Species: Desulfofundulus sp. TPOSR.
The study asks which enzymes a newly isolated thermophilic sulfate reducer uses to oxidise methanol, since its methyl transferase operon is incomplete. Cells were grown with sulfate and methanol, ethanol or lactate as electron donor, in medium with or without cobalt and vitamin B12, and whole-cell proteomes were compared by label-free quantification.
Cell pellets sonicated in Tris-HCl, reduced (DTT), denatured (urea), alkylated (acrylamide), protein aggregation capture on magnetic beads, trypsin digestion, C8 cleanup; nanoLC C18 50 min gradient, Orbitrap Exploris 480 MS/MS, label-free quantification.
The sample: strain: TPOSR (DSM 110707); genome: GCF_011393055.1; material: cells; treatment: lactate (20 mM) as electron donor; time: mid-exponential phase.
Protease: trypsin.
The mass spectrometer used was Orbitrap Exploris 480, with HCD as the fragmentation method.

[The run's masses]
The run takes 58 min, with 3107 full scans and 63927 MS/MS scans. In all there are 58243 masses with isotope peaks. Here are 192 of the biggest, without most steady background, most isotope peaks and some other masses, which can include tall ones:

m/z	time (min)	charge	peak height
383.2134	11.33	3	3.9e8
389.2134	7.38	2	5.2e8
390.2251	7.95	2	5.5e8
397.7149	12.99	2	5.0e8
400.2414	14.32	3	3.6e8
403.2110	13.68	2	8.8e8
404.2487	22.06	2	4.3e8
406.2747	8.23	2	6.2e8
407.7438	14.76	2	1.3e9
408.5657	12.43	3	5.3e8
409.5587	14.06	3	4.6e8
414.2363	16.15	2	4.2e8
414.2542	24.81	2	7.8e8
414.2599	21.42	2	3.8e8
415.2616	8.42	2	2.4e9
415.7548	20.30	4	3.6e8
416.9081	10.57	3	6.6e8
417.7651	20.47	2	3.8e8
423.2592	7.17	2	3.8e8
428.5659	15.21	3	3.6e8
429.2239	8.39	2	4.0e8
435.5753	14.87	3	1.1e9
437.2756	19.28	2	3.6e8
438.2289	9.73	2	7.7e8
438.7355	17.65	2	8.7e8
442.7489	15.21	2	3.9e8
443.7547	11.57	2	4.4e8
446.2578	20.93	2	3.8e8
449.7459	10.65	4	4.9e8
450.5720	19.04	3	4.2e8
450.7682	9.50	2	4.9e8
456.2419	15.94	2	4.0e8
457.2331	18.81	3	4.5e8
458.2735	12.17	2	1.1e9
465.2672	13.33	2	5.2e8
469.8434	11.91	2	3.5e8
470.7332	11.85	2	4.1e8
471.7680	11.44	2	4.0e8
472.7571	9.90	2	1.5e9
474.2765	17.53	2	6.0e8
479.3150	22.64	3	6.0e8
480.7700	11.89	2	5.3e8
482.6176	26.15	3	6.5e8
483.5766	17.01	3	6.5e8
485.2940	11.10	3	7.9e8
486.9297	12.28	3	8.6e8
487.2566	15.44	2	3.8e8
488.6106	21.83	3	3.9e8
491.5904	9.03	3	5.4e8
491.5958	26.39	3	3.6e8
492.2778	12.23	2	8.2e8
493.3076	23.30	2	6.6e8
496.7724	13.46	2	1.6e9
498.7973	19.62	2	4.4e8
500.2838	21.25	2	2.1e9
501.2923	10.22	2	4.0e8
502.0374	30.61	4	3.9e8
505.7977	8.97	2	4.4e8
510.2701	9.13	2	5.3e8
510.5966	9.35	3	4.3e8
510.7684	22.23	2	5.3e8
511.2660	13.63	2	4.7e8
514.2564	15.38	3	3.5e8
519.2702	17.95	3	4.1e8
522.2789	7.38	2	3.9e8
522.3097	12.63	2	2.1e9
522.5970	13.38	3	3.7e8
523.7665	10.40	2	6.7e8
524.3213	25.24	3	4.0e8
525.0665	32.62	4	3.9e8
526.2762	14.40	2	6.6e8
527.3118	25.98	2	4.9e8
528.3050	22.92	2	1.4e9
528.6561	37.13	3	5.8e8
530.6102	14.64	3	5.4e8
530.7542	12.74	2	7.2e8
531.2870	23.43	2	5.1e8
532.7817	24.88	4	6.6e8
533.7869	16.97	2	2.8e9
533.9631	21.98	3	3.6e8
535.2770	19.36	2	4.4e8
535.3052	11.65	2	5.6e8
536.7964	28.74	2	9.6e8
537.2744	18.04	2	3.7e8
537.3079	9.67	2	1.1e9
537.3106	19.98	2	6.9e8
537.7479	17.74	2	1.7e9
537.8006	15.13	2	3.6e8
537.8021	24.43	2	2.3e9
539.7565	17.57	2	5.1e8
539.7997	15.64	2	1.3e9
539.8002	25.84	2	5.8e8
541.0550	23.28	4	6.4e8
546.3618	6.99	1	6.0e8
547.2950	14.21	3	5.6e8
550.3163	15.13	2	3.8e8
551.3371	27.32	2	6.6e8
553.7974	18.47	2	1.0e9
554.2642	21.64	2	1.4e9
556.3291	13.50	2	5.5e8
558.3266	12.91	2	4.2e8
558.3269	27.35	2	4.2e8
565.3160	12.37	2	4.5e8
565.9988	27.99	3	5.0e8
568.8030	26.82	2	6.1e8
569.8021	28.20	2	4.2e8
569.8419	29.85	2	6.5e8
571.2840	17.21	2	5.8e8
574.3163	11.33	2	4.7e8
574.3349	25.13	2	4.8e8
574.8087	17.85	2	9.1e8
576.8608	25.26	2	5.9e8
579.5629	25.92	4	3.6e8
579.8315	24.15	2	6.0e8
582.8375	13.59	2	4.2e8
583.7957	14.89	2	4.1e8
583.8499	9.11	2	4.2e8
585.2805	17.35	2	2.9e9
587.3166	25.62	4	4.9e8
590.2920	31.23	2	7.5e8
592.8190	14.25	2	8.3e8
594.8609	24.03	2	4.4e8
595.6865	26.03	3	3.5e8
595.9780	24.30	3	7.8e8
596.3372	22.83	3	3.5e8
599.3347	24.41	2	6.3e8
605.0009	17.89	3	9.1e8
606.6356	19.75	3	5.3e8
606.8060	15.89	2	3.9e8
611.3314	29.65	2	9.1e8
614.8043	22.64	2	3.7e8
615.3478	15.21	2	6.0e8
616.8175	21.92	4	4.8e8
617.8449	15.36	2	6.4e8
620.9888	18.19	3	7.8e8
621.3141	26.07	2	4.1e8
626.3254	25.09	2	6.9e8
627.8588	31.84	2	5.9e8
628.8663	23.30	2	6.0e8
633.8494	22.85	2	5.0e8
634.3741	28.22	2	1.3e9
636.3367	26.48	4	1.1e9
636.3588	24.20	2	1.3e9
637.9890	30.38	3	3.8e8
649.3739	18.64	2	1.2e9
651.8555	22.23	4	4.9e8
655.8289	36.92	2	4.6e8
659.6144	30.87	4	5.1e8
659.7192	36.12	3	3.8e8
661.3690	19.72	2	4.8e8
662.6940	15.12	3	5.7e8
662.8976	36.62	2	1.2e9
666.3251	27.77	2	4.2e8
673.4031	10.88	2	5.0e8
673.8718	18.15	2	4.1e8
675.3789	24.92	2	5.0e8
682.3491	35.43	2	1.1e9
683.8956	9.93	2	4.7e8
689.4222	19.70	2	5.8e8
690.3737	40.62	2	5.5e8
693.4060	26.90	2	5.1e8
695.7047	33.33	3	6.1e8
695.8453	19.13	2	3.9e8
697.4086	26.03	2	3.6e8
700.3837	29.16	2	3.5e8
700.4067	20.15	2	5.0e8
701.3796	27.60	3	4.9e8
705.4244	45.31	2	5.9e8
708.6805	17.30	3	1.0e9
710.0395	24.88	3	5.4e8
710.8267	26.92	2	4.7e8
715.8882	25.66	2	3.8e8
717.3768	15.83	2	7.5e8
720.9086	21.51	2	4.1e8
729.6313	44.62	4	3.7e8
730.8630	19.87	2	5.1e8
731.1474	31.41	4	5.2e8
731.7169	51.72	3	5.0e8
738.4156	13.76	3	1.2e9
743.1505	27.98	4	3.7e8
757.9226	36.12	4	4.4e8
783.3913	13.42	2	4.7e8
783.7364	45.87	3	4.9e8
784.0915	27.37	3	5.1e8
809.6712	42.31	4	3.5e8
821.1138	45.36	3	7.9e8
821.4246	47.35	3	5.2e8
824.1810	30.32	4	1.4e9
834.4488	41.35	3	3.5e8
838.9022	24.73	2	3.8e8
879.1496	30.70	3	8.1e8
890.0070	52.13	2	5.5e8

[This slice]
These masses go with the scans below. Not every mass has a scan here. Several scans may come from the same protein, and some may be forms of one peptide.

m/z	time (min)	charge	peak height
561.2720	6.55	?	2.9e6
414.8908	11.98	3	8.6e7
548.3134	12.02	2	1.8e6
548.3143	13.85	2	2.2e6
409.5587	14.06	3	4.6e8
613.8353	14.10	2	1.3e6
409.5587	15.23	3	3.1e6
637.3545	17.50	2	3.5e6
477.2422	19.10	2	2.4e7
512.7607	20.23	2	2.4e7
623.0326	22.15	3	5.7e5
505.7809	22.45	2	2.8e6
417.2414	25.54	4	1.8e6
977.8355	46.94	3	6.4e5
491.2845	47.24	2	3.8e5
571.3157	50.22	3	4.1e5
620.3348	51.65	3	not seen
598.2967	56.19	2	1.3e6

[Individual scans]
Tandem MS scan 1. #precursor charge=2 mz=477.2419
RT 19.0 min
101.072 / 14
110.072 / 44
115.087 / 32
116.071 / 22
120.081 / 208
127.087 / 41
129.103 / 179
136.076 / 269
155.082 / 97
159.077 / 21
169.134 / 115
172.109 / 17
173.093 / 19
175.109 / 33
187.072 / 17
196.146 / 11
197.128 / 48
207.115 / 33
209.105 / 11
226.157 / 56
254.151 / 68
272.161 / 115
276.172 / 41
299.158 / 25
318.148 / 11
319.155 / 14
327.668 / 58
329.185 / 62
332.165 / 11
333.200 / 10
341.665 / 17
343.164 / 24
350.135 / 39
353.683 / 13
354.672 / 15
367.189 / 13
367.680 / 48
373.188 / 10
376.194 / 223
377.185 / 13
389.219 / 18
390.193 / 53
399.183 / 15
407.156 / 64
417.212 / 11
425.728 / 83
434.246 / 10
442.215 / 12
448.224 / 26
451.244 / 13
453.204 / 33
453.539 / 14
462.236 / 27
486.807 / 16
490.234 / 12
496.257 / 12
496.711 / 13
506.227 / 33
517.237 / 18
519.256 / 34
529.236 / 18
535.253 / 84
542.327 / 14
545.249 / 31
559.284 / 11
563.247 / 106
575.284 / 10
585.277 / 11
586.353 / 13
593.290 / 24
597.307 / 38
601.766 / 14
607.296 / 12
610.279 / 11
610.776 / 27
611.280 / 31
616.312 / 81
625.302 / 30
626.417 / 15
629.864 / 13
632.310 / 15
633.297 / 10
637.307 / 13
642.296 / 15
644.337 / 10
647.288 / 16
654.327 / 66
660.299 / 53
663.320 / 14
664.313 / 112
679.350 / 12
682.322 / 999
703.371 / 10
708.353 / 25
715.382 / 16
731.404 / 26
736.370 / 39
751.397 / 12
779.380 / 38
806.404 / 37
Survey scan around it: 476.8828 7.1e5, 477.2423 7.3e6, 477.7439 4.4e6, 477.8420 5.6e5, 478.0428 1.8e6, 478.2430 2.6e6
Potential peptides:
* FKDAYGPVG - 0.99
Protein: Adenylylsulfate reductase subunit A (SAMN02745219_03058, A0A1M6L506, Desulfofundulus thermosubterraneus)
Interpreted peaks: 120.081 -> imm F, 127.087 -> internal-GP-CO, 136.076 -> imm Y, 155.082 -> internal-GP, 159.077 -> internal-DA-CO, 169.134 -> internal-PV-CO, 175.109 -> y2, 187.072 -> internal-DA, 197.128 -> internal-PV, 254.151 -> y3-H2O, 272.161 -> y3, 276.172 -> b2, 318.148 -> internal-YGP, 329.185 -> y4, 341.665 -> b6++, 350.135 -> internal-DAY, 373.188 -> b3-H2O, 390.193 -> b7++, 407.156 -> internal-DAYG, 417.212 -> internal-YGPV, 434.246 -> a4, 462.236 -> b4, 597.307 -> a5, 607.296 -> b5-H2O, 625.302 -> b5, 654.327 -> a6, 660.299 -> y7-H2O, 664.313 -> b6-H2O, 682.322 -> b6, 779.380 -> b7, 806.404 -> y8

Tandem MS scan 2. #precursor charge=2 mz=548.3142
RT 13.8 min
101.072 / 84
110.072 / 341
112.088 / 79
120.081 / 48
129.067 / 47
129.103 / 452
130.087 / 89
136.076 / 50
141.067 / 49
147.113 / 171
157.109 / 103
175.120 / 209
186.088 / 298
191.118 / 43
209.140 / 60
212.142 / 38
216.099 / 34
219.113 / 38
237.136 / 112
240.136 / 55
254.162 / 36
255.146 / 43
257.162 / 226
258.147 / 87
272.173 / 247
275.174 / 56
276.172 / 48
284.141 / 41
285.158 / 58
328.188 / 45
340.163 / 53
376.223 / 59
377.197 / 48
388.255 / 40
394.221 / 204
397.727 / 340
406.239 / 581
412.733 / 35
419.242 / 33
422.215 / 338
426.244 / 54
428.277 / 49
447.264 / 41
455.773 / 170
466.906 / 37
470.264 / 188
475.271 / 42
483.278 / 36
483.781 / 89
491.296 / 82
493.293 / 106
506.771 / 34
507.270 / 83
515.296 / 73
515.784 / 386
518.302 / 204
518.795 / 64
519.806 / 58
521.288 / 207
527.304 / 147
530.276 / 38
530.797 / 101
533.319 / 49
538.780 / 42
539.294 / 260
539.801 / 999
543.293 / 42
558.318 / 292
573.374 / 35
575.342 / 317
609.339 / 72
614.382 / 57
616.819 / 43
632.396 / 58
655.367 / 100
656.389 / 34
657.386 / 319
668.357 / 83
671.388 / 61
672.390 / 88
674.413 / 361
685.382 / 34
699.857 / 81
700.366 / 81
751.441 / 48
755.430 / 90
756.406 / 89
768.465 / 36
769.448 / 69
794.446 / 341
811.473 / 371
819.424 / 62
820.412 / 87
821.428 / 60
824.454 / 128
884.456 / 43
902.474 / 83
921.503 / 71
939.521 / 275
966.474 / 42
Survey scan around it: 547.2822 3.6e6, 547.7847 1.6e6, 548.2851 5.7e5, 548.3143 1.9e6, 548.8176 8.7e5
Potential peptides:
* GGAVHVFRPR - 0.99
Protein: Adenylylsulfate reductase subunit A (SAMN02745219_03058, A0A1M6L506, Desulfofundulus thermosubterraneus)
Interpreted peaks: 101.072 -> internal-GA-CO, 110.072 -> imm H, 112.088 -> imm R-NH3, 120.081 -> imm F, 129.067 -> internal-GA, 157.109 -> y1-H2O, 175.120 -> y1, 186.088 -> b3, 209.140 -> internal-VH-CO, 237.136 -> internal-VH, 254.162 -> y2-H2O, 255.146 -> y2-NH3, 257.162 -> a4, 272.173 -> y2, 285.158 -> b4, 394.221 -> a5, 397.727 -> y6-NH3++, 406.239 -> y6++, 412.733 -> b8++, 422.215 -> b5, 428.277 -> y3, 447.264 -> y7-NH3++, 455.773 -> y7++, 491.296 -> y8++, 493.293 -> a6, 519.806 -> y9++, 521.288 -> b6, 539.801 -> precursor-NH3++, 558.318 -> y4-NH3, 575.342 -> y4, 657.386 -> y5-NH3, 668.357 -> b7, 674.413 -> y5, 794.446 -> y6-NH3, 811.473 -> y6, 824.454 -> b8, 921.503 -> b9

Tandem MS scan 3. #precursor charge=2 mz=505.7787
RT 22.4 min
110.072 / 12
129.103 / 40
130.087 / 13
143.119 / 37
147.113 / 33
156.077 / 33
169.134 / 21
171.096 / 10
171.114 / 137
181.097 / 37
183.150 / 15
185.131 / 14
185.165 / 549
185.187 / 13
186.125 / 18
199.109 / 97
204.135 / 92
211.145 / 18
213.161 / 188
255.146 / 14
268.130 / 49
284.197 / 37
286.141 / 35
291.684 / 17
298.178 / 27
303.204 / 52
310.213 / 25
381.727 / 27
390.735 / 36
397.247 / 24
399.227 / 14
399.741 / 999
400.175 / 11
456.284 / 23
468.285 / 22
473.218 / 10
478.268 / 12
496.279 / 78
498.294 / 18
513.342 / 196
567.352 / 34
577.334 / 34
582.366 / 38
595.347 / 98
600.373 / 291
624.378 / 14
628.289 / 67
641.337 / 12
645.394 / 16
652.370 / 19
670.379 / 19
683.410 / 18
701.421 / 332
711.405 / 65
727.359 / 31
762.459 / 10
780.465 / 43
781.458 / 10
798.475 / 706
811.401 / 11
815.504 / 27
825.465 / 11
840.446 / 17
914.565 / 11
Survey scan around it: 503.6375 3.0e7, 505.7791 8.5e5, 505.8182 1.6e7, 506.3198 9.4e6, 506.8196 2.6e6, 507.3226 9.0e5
Potential peptides:
* AVLVGMGGAVH - 0.75
Protein: Adenylylsulfate reductase subunit A (SAMN02745219_03058, A0A1M6L506, Desulfofundulus thermosubterraneus), if the peptide is right
Interpreted peaks: 110.072 -> imm H, 143.119 -> a2, 156.077 -> y1, 171.114 -> b2, 255.146 -> y2, 284.197 -> b3, 286.141 -> y6++, 628.289 -> y7, 727.359 -> y8, 840.446 -> y9

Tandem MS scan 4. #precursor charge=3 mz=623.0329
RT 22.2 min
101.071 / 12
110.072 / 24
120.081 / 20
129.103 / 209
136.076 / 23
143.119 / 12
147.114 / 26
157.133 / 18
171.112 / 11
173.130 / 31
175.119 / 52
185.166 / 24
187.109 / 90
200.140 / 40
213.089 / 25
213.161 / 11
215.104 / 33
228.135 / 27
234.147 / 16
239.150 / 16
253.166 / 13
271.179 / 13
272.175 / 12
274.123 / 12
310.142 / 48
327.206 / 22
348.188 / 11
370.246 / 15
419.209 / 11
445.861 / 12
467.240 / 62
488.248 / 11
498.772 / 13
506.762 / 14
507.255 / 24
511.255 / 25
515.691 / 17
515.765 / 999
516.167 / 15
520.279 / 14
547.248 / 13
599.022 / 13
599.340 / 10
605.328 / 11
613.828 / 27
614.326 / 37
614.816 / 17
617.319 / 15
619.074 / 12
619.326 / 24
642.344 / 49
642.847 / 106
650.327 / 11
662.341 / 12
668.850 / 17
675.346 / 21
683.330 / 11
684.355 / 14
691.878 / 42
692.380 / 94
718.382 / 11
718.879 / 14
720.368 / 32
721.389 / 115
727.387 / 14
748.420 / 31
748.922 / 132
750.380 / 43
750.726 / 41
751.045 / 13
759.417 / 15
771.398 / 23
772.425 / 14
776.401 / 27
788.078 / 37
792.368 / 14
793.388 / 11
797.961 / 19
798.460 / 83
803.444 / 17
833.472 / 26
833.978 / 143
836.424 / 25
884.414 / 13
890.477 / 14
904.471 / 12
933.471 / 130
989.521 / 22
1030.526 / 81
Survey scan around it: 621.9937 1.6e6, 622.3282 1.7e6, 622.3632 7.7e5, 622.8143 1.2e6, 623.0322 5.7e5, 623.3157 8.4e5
Potential peptides:
* AKAVLVGMGGAVHVFRPR isolated at M+2 - 0.90
Protein: Adenylylsulfate reductase subunit A (SAMN02745219_03058, A0A1M6L506, Desulfofundulus thermosubterraneus)
Interpreted peaks: 110.072 -> imm H, 120.081 -> imm F, 175.119 -> y1, 200.140 -> b2, 253.166 -> b3-H2O, 271.179 -> b3, 272.175 -> y2, 370.246 -> b4, 605.328 -> y11-NH3++, 613.828 -> y11++, 614.326 -> y11++ M+1, 642.344 -> y12++, 642.847 -> y12++ M+1, 691.878 -> y13++, 692.380 -> y13++ M+1, 748.420 -> y14++, 748.922 -> y14++ M+1, 797.961 -> y15++, 798.460 -> y15++ M+1, 833.472 -> y16++, 833.978 -> y16++ M+1

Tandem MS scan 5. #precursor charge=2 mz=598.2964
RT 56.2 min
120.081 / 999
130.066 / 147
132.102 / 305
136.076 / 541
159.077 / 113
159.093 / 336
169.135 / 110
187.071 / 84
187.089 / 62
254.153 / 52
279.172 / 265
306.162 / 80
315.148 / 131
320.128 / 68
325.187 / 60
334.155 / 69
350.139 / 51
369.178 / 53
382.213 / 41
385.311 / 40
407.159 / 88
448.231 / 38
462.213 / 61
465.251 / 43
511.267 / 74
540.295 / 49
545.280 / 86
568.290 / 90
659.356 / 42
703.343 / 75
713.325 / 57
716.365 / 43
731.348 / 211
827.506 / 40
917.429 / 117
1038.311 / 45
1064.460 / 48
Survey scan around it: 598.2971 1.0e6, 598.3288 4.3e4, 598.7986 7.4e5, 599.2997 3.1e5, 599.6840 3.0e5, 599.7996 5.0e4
Potential peptides:
* DAYGPVGAWFL - 0.99
Protein: Adenylylsulfate reductase subunit A (SAMN02745219_03058, A0A1M6L506, Desulfofundulus thermosubterraneus)
Interpreted peaks: 120.081 -> imm F, 132.102 -> y1, 136.076 -> imm Y, 159.077 -> a2, 159.093 -> imm W, 187.071 -> b2, 254.153 -> internal-GPV, 279.172 -> y2, 306.162 -> internal-WF-CO, 315.148 -> internal-GAW, 325.187 -> internal-PVGA, 334.155 -> internal-WF, 350.139 -> b3, 407.159 -> b4, 462.213 -> internal-GAWF, 465.251 -> y3, 511.267 -> internal-PVGAW, 703.343 -> a8, 713.325 -> b8-H2O, 731.348 -> b8, 917.429 -> b9

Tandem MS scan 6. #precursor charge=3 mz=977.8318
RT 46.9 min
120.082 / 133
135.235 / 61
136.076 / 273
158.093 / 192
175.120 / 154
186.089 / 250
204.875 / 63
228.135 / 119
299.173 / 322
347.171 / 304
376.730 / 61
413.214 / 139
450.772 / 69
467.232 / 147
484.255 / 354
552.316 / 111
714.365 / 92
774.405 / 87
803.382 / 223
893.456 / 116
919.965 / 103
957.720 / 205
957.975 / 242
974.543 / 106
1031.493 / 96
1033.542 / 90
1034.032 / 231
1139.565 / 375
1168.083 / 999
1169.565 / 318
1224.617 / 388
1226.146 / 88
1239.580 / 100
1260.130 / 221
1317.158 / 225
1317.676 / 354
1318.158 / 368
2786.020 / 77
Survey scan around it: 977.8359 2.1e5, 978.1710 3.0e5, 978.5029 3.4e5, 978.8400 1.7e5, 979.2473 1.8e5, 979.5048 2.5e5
Potential peptides:
* NALNALGPDNIYERVFIVEPLMDGDR - 0.90
Protein: Adenylylsulfate reductase subunit A (SAMN02745219_03058, A0A1M6L506, Desulfofundulus thermosubterraneus)
Interpreted peaks: 120.082 -> imm F, 136.076 -> imm Y, 158.093 -> a2, 175.120 -> y1, 186.089 -> b2, 228.135 -> internal-LN, 299.173 -> b3, 347.171 -> y3, 413.214 -> b4, 467.232 -> b5-NH3, 484.255 -> b5, 803.382 -> y7, 919.965 -> y15++, 1031.493 -> y9, 1033.542 -> y17++, 1139.565 -> y19++, 1168.083 -> y20++, 1224.617 -> y21++, 1239.580 -> b12-NH3, 1260.130 -> y22++, 1317.158 -> y23++

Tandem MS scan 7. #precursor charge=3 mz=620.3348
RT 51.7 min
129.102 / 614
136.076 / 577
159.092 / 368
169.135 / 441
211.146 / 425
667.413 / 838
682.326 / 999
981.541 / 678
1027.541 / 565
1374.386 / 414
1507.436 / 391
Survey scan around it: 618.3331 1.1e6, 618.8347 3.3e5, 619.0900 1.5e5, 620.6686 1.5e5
Potential peptides:
* FKDAYGPVGAWFLLFK - 0.60
Protein: Adenylylsulfate reductase subunit A (SAMN02745219_03058, A0A1M6L506, Desulfofundulus thermosubterraneus), if the peptide is right
Interpreted peaks: 129.102 -> y1-H2O, 136.076 -> imm Y, 159.092 -> imm W, 667.413 -> y5, 682.326 -> b6, 981.541 -> y8

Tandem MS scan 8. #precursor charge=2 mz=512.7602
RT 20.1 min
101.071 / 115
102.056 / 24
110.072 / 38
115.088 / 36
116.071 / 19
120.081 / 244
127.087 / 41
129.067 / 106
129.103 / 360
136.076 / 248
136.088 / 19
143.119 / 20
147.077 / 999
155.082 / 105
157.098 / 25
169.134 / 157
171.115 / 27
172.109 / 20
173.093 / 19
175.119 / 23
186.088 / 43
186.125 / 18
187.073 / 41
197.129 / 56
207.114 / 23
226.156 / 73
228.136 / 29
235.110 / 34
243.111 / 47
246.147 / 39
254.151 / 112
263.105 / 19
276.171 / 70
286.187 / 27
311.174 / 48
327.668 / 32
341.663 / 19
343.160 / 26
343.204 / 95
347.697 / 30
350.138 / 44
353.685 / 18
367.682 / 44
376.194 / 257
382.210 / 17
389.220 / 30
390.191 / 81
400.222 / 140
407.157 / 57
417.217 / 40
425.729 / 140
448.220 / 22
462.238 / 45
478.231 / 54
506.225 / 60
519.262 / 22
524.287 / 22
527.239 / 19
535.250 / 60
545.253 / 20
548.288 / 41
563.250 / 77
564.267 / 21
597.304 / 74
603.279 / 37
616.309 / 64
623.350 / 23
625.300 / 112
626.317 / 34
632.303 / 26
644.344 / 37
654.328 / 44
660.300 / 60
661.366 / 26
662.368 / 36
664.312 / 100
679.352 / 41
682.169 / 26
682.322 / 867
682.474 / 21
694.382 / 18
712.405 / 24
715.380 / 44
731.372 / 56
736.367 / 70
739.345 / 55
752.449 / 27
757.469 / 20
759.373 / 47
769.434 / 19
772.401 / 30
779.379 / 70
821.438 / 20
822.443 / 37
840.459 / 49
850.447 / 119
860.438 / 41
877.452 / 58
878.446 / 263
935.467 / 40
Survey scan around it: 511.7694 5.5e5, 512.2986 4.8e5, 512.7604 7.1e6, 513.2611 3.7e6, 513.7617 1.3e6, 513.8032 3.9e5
Compared with scan 1, this peptide measures about 71.04 Da heavier. The peaks in common include scan 1's b2, b4, b5, b6, b6++, b7 and b7++. Moved by the same mass: scan 1's y2 to 246.147 (y3 here), y3 to 343.204 (y4 here), y4 to 400.222 (y5 here), y8 to 877.452 (y9 here).
Potential peptides:
* FKDAYGPVGA - 0.99
Protein: Adenylylsulfate reductase subunit A (SAMN02745219_03058, A0A1M6L506, Desulfofundulus thermosubterraneus)
Interpreted peaks: 120.081 -> imm F, 127.087 -> internal-GP-CO, 129.067 -> y2-H2O, 129.103 -> internal-VG-CO, 136.076 -> imm Y, 147.077 -> y2, 155.082 -> internal-GP, 157.098 -> internal-VG, 169.134 -> internal-PV-CO, 187.073 -> internal-DA, 197.129 -> internal-PV, 207.114 -> internal-AY-CO, 228.136 -> y3-H2O, 235.110 -> internal-AY, 246.147 -> y3, 254.151 -> internal-GPV, 276.171 -> b2, 311.174 -> internal-GPVG, 341.663 -> b6++, 343.204 -> y4, 350.138 -> internal-DAY, 390.191 -> b7++, 400.222 -> y5, 407.157 -> internal-DAYG, 417.217 -> internal-YGPV, 462.238 -> b4, 478.231 -> internal-KDAY, 597.304 -> a5, 625.300 -> b5, 654.328 -> a6, 664.312 -> b6-H2O, 682.322 -> b6, 779.379 -> b7, 850.447 -> a8, 860.438 -> b8-H2O, 877.452 -> y9, 878.446 -> b8, 935.467 -> b9

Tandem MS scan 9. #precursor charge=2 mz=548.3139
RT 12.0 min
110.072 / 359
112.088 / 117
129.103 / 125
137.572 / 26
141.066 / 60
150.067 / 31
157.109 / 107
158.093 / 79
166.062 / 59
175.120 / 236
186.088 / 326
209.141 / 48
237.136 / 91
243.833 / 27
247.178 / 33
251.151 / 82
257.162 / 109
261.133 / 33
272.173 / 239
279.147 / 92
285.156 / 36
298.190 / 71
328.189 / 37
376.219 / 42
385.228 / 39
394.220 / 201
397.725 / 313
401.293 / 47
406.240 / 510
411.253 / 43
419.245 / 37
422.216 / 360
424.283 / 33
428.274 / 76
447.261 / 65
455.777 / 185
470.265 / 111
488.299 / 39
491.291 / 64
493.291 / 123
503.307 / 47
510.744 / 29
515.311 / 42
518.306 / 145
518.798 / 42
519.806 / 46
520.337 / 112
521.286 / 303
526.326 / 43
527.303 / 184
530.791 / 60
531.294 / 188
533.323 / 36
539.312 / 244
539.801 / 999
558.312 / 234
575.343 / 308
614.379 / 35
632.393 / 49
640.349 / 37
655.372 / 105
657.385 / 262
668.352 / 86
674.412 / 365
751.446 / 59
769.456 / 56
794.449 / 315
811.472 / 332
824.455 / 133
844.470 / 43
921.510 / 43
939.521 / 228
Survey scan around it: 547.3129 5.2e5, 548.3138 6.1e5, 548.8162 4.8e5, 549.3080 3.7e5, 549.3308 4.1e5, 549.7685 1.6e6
The same precursor as scan 2, but 2 min earlier. Shared peaks include scan 2's y3, y4, y5, y6, y6++, y7++, y8++ and y9++.
Potential peptides:
* GGAVHVFRPR - 0.99
Protein: Adenylylsulfate reductase subunit A (SAMN02745219_03058, A0A1M6L506, Desulfofundulus thermosubterraneus)
Interpreted peaks: 110.072 -> imm H, 112.088 -> imm R-NH3, 157.109 -> y1-H2O, 158.093 -> a3, 175.120 -> y1, 186.088 -> b3, 209.141 -> internal-VH-CO, 237.136 -> internal-VH, 257.162 -> a4, 272.173 -> y2, 285.156 -> b4, 394.220 -> a5, 397.725 -> y6-NH3++, 406.240 -> y6++, 422.216 -> b5, 428.274 -> y3, 447.261 -> y7-NH3++, 455.777 -> y7++, 491.291 -> y8++, 493.291 -> a6, 519.806 -> y9++, 521.286 -> b6, 539.312 -> precursor-H2O++, 539.801 -> precursor-NH3++, 558.312 -> y4-NH3, 575.343 -> y4, 657.385 -> y5-NH3, 668.352 -> b7, 674.412 -> y5, 794.449 -> y6-NH3, 811.472 -> y6, 824.455 -> b8, 921.510 -> b9

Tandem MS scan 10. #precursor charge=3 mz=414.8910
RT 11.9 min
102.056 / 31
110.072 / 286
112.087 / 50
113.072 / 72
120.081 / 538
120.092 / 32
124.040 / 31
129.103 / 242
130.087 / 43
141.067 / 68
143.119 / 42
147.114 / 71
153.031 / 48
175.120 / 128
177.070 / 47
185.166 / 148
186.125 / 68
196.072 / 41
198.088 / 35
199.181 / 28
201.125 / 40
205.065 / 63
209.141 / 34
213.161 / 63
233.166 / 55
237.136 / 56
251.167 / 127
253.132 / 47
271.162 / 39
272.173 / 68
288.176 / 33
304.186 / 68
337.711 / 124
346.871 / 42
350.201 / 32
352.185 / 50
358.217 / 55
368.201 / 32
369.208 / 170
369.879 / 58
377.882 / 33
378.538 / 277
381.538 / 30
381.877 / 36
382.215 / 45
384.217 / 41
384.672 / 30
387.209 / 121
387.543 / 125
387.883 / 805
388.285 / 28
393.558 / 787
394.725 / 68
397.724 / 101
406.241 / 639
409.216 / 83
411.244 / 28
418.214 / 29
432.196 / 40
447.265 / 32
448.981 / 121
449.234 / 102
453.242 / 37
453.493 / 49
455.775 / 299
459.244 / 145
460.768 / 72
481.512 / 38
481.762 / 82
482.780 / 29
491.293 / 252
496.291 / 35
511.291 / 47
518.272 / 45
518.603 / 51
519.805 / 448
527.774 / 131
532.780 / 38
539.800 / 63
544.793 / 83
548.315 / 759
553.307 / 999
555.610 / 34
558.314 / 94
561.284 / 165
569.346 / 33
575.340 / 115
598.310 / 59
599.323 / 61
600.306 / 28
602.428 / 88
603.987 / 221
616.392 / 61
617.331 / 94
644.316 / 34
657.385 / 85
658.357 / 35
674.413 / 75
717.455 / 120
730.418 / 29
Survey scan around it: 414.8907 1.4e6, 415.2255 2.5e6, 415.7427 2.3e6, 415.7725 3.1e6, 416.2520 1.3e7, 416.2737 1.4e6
Against scan 2, this peptide measures about 147.04 Da heavier. The peaks in common include scan 2's y1, y2, y4, y5, y6++, y7++, y8++ and y9++. Shifted by that mass: scan 2's b4 to 432.196 (b5 here).
Potential peptides:
* M[Oxidation]GGAVHVFRPR - 0.99
Protein: Adenylylsulfate reductase subunit A (SAMN02745219_03058, A0A1M6L506, Desulfofundulus thermosubterraneus)
Interpreted peaks: 110.072 -> imm H, 112.087 -> imm R-NH3, 120.081 -> imm F, 141.067 -> b2-CH4SO, 175.120 -> y1, 177.070 -> a2, 198.088 -> b3-CH4SO, 205.065 -> b2, 272.173 -> y2, 288.176 -> y4++, 337.711 -> y5++, 346.871 -> y9+++, 393.558 -> precursor-CH4SO+++, 397.724 -> y6-NH3++, 406.241 -> y6++, 409.216 -> precursor-NH3+++, 411.244 -> y3-NH3, 432.196 -> b5, 447.265 -> y7-NH3++, 455.775 -> y7++, 482.780 -> y8-NH3++, 491.293 -> y8++, 511.291 -> y9-NH3++, 519.805 -> y9++, 539.800 -> y10-NH3++, 548.315 -> y10++, 558.314 -> y4-NH3, 575.340 -> y4, 657.385 -> y5-NH3, 674.413 -> y5

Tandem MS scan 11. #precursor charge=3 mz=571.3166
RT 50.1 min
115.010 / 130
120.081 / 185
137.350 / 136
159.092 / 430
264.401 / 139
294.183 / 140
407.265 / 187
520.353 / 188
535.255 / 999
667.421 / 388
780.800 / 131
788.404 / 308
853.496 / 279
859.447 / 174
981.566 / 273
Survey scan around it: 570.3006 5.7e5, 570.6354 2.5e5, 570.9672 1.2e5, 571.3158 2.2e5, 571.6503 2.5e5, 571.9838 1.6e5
Potential peptides:
* KDAYGPVGAWFLLFK - 0.99
Protein: Adenylylsulfate reductase subunit A (SAMN02745219_03058, A0A1M6L506, Desulfofundulus thermosubterraneus)
Interpreted peaks: 120.081 -> imm F, 159.092 -> imm W, 294.183 -> y2, 407.265 -> y3, 520.353 -> y4, 535.255 -> b5, 667.421 -> y5, 788.404 -> b8, 853.496 -> y6, 859.447 -> b9, 981.566 -> y8

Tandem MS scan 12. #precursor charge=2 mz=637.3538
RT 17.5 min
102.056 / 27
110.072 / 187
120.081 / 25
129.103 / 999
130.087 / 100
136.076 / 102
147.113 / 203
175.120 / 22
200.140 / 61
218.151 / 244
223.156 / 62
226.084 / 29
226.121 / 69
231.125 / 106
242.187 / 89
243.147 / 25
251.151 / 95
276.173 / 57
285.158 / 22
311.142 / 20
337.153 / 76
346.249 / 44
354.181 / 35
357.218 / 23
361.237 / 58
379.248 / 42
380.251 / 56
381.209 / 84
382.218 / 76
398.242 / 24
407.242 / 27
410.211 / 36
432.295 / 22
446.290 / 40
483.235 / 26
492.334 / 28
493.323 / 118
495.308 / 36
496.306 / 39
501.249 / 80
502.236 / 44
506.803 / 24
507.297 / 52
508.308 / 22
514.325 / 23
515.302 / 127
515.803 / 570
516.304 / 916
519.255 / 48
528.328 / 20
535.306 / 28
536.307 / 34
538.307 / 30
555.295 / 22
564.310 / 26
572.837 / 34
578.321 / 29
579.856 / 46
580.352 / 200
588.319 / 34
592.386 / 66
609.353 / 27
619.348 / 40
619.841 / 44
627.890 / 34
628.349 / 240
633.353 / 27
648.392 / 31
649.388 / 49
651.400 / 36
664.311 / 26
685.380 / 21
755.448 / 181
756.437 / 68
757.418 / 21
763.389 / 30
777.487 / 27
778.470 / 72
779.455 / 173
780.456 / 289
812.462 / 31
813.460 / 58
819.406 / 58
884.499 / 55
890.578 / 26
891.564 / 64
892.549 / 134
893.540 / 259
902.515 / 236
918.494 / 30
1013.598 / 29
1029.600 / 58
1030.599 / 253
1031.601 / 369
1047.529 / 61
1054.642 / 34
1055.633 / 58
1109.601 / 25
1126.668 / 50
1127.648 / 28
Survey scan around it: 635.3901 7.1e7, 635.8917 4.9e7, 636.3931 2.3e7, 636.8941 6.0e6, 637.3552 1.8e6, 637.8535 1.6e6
Potential peptides:
* ENKFYVFKAK - 0.99
Protein: Adenylylsulfate reductase subunit A (SAMN02745219_03058, A0A1M6L506, Desulfofundulus thermosubterraneus)
Interpreted peaks: 102.056 -> a1, 120.081 -> imm F, 129.103 -> y1-H2O, 130.087 -> y1-NH3, 136.076 -> imm Y, 147.113 -> y1, 200.140 -> y2-H2O, 218.151 -> y2, 226.084 -> b2-H2O, 346.249 -> y3, 354.181 -> b3-H2O, 410.211 -> internal-FYV, 493.323 -> y4, 501.249 -> b4-H2O, 502.236 -> b4-NH3, 507.297 -> y8-NH3++, 515.803 -> y8++, 519.255 -> b4, 538.307 -> internal-KFYV, 555.295 -> b9-H2O++, 564.310 -> y9-NH3++, 572.837 -> y9++, 592.386 -> y5, 628.349 -> precursor-H2O++, 664.311 -> b5-H2O, 755.448 -> y6, 763.389 -> b6-H2O, 902.515 -> y7, 1013.598 -> y8-NH3, 1030.599 -> y8

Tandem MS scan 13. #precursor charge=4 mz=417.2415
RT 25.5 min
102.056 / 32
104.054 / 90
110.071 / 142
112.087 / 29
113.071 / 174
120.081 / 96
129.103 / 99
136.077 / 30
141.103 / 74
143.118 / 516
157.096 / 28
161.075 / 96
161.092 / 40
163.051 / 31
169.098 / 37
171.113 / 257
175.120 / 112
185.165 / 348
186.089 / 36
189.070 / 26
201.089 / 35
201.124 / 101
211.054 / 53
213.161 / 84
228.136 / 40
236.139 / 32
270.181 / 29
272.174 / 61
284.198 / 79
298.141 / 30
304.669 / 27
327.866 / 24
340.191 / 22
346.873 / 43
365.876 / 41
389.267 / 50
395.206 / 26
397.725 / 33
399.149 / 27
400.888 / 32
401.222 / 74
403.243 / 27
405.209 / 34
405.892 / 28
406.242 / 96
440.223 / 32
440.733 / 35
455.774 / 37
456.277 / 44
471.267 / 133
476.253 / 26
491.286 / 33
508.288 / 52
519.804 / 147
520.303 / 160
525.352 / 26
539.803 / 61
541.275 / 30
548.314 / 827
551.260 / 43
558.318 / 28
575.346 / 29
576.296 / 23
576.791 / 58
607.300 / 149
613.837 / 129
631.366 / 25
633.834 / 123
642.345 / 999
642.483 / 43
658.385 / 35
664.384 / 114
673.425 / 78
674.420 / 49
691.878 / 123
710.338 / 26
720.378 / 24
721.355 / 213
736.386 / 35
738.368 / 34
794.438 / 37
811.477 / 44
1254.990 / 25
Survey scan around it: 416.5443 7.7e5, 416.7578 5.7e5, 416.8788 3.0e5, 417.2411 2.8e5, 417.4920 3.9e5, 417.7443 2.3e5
Against scan 2, the neutral mass is about 570.32 Da heavier. Shared peaks include scan 2's y2, y4, y5, y6, y6++, y7++, y8++ and y9++.
Potential peptides:
* AVLVGMGGAVHVFRPR - 0.99
Protein: Adenylylsulfate reductase subunit A (SAMN02745219_03058, A0A1M6L506, Desulfofundulus thermosubterraneus)
Interpreted peaks: 104.054 -> imm M, 110.071 -> imm H, 112.087 -> imm R-NH3, 120.081 -> imm F, 129.103 -> internal-VG-CO, 143.118 -> a2, 157.096 -> internal-VG, 161.075 -> internal-GM-CO, 171.113 -> b2, 175.120 -> y1, 185.165 -> internal-VL-CO, 186.089 -> internal-GGA, 189.070 -> internal-GM, 213.161 -> internal-VL, 228.136 -> internal-GAV, 270.181 -> internal-LVG, 272.174 -> y2, 284.198 -> b3, 327.866 -> y8+++, 346.873 -> y9+++, 365.876 -> y10+++, 397.725 -> y6-NH3++, 401.222 -> internal-LVGM, 406.242 -> y6++, 455.774 -> y7++, 491.286 -> y8++, 519.804 -> y9++, 520.303 -> y9++ M+1, 539.803 -> y10-NH3++, 548.314 -> y10++, 558.318 -> y4-NH3, 575.346 -> y4, 613.837 -> y11++, 633.834 -> y12-NH3++, 642.345 -> y12++, 674.420 -> y5, 691.878 -> y13++, 794.438 -> y6-NH3, 811.477 -> y6

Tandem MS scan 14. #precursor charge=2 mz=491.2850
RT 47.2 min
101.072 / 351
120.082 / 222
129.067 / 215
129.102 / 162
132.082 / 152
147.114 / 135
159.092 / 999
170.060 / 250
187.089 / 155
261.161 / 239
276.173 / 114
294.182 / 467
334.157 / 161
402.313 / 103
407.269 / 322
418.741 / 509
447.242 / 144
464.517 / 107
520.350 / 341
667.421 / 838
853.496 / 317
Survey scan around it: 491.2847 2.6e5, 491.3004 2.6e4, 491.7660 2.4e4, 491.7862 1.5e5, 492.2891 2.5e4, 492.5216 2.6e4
Compared with scan 11, the neutral mass is about 730.37 Da lighter. Shared peaks include that scan's y2, y3, y4, y5 and y6.
Potential peptides:
* GAWFLLFK - 0.99
Protein: Adenylylsulfate reductase subunit A (SAMN02745219_03058, A0A1M6L506, Desulfofundulus thermosubterraneus)
Interpreted peaks: 101.072 -> a2, 120.082 -> imm F, 129.067 -> b2, 129.102 -> y1-H2O, 147.114 -> y1, 159.092 -> imm W, 261.161 -> internal-FL, 276.173 -> y2-H2O, 294.182 -> y2, 334.157 -> internal-WF, 407.269 -> y3, 418.741 -> y6-NH3++, 447.242 -> internal-WFL, 520.350 -> y4, 667.421 -> y5, 853.496 -> y6

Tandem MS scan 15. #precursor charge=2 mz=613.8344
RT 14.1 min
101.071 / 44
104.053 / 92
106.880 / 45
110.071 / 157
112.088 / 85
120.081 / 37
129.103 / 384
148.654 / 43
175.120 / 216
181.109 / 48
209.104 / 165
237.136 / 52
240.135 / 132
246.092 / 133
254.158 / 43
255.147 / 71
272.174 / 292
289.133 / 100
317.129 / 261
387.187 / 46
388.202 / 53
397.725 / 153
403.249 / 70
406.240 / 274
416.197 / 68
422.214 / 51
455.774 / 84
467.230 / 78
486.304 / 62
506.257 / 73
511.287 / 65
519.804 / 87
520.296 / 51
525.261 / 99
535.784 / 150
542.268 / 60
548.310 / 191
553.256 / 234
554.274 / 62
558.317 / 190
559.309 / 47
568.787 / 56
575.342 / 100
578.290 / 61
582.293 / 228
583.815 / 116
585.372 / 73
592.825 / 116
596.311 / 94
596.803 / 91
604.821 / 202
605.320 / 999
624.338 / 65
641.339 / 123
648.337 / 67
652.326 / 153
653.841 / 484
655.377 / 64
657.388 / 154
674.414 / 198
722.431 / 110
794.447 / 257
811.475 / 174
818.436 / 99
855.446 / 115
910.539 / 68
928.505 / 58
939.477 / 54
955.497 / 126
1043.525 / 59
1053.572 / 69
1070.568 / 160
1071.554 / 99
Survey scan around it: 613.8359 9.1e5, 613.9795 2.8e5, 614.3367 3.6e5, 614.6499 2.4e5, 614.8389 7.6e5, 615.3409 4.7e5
Against scan 10, this peptide measures about 16.00 Da lighter. Shared peaks include scan 10's y1, y2, y4, y5, y6++, y7++, y9++ and y10++. Shifted by that mass: scan 10's b5 to 416.197.
Potential peptides:
* MGGAVHVFRPR - 0.99
Protein: Adenylylsulfate reductase subunit A (SAMN02745219_03058, A0A1M6L506, Desulfofundulus thermosubterraneus)
Interpreted peaks: 104.053 -> imm M, 110.071 -> imm H, 112.088 -> imm R-NH3, 120.081 -> imm F, 175.120 -> y1, 237.136 -> internal-VH, 246.092 -> b3, 255.147 -> y2-NH3, 272.174 -> y2, 289.133 -> a4, 317.129 -> b4, 388.202 -> a5, 397.725 -> y6-NH3++, 403.249 -> internal-VFR, 406.240 -> y6++, 416.197 -> b5, 455.774 -> y7++, 511.287 -> y9-NH3++, 519.804 -> y9++, 525.261 -> a6, 548.310 -> y10++, 553.256 -> b6, 558.317 -> y4-NH3, 575.342 -> y4, 605.320 -> precursor-NH3++, 652.326 -> b7, 657.388 -> y5-NH3, 674.414 -> y5, 794.447 -> y6-NH3, 811.475 -> y6, 910.539 -> y7, 955.497 -> b9

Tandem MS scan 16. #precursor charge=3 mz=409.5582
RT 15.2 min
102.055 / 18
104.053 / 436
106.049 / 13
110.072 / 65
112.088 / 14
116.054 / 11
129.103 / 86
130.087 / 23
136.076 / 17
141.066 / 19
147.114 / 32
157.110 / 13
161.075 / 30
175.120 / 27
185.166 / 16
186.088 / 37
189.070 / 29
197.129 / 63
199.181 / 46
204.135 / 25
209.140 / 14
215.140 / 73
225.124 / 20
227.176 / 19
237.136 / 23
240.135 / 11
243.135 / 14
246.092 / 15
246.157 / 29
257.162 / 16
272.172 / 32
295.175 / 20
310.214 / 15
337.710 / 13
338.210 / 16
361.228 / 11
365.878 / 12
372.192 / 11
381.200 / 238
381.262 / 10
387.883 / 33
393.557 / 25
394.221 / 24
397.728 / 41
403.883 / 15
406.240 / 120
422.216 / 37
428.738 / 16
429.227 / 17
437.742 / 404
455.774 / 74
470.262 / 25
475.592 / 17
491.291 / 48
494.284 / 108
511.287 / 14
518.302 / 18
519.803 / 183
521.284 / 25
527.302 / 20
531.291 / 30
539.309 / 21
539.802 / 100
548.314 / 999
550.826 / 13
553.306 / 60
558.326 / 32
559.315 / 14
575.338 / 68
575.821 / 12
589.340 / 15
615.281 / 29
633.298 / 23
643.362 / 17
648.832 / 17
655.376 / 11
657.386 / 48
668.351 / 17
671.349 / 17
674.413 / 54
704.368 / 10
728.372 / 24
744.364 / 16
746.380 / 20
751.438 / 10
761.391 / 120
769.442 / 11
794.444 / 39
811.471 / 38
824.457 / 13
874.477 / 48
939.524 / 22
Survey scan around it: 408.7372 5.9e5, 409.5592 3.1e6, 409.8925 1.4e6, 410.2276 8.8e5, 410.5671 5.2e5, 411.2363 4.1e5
The same neutral mass as scan 15, in a different charge state. Recurring here: that scan's y2, y4, y5, y6, y6++, y7++, y9++ and y10++.
Potential peptides:
* MGGAVHVFRPR - 0.99
Protein: Adenylylsulfate reductase subunit A (SAMN02745219_03058, A0A1M6L506, Desulfofundulus thermosubterraneus)
Interpreted peaks: 104.053 -> imm M, 110.072 -> imm H, 112.088 -> imm R-NH3, 157.110 -> y1-H2O, 161.075 -> a2, 175.120 -> y1, 186.088 -> internal-GGA, 189.070 -> b2, 209.140 -> internal-VH-CO, 237.136 -> internal-VH, 246.092 -> b3, 272.172 -> y2, 337.710 -> y5++, 365.878 -> y10+++, 397.728 -> y6-NH3++, 403.883 -> precursor-NH3+++, 406.240 -> y6++, 455.774 -> y7++, 491.291 -> y8++, 511.287 -> y9-NH3++, 519.803 -> y9++, 539.802 -> y10-NH3++, 548.314 -> y10++, 575.338 -> y4, 657.386 -> y5-NH3, 674.413 -> y5, 794.444 -> y6-NH3, 811.471 -> y6

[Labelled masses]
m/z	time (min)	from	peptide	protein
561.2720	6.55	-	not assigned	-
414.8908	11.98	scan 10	M[Oxidation]GGAVHVFRPR	Adenylylsulfate reductase subunit A (A0A1M6L506)
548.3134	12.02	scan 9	GGAVHVFRPR	Adenylylsulfate reductase subunit A (A0A1M6L506)
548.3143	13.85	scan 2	GGAVHVFRPR	Adenylylsulfate reductase subunit A (A0A1M6L506)
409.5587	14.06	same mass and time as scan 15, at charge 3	MGGAVHVFRPR	Adenylylsulfate reductase subunit A (A0A1M6L506)
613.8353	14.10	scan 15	MGGAVHVFRPR	Adenylylsulfate reductase subunit A (A0A1M6L506)
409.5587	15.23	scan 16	MGGAVHVFRPR	Adenylylsulfate reductase subunit A (A0A1M6L506)
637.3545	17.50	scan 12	ENKFYVFKAK	Adenylylsulfate reductase subunit A (A0A1M6L506)
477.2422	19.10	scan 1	FKDAYGPVG	Adenylylsulfate reductase subunit A (A0A1M6L506)
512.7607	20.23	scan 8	FKDAYGPVGA	Adenylylsulfate reductase subunit A (A0A1M6L506)
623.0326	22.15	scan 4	AKAVLVGMGGAVHVFRPR isolated at M+2	Adenylylsulfate reductase subunit A (A0A1M6L506)
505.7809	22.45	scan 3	AVLVGMGGAVH (uncertain)	Adenylylsulfate reductase subunit A (A0A1M6L506), if the peptide is right
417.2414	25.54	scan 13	AVLVGMGGAVHVFRPR	Adenylylsulfate reductase subunit A (A0A1M6L506)
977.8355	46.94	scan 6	NALNALGPDNIYERVFIVEPLMDGDR	Adenylylsulfate reductase subunit A (A0A1M6L506)
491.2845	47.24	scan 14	GAWFLLFK	Adenylylsulfate reductase subunit A (A0A1M6L506)
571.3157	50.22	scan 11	KDAYGPVGAWFLLFK	Adenylylsulfate reductase subunit A (A0A1M6L506)
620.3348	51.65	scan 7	FKDAYGPVGAWFLLFK (uncertain)	Adenylylsulfate reductase subunit A (A0A1M6L506), if the peptide is right
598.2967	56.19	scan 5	DAYGPVGAWFL	Adenylylsulfate reductase subunit A (A0A1M6L506)

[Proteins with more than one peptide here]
- Scans 1, 2, 4, 5, 6, 8, 9, 10, 11, 12, 13, 14, 15 and 16: 11 peptides of Adenylylsulfate reductase subunit A (SAMN02745219_03058, A0A1M6L506, Desulfofundulus thermosubterraneus). These scans cover residues 148-173, 184-209 and 251-266 of its 627 residues. Scans 3 and 7 may belong here too.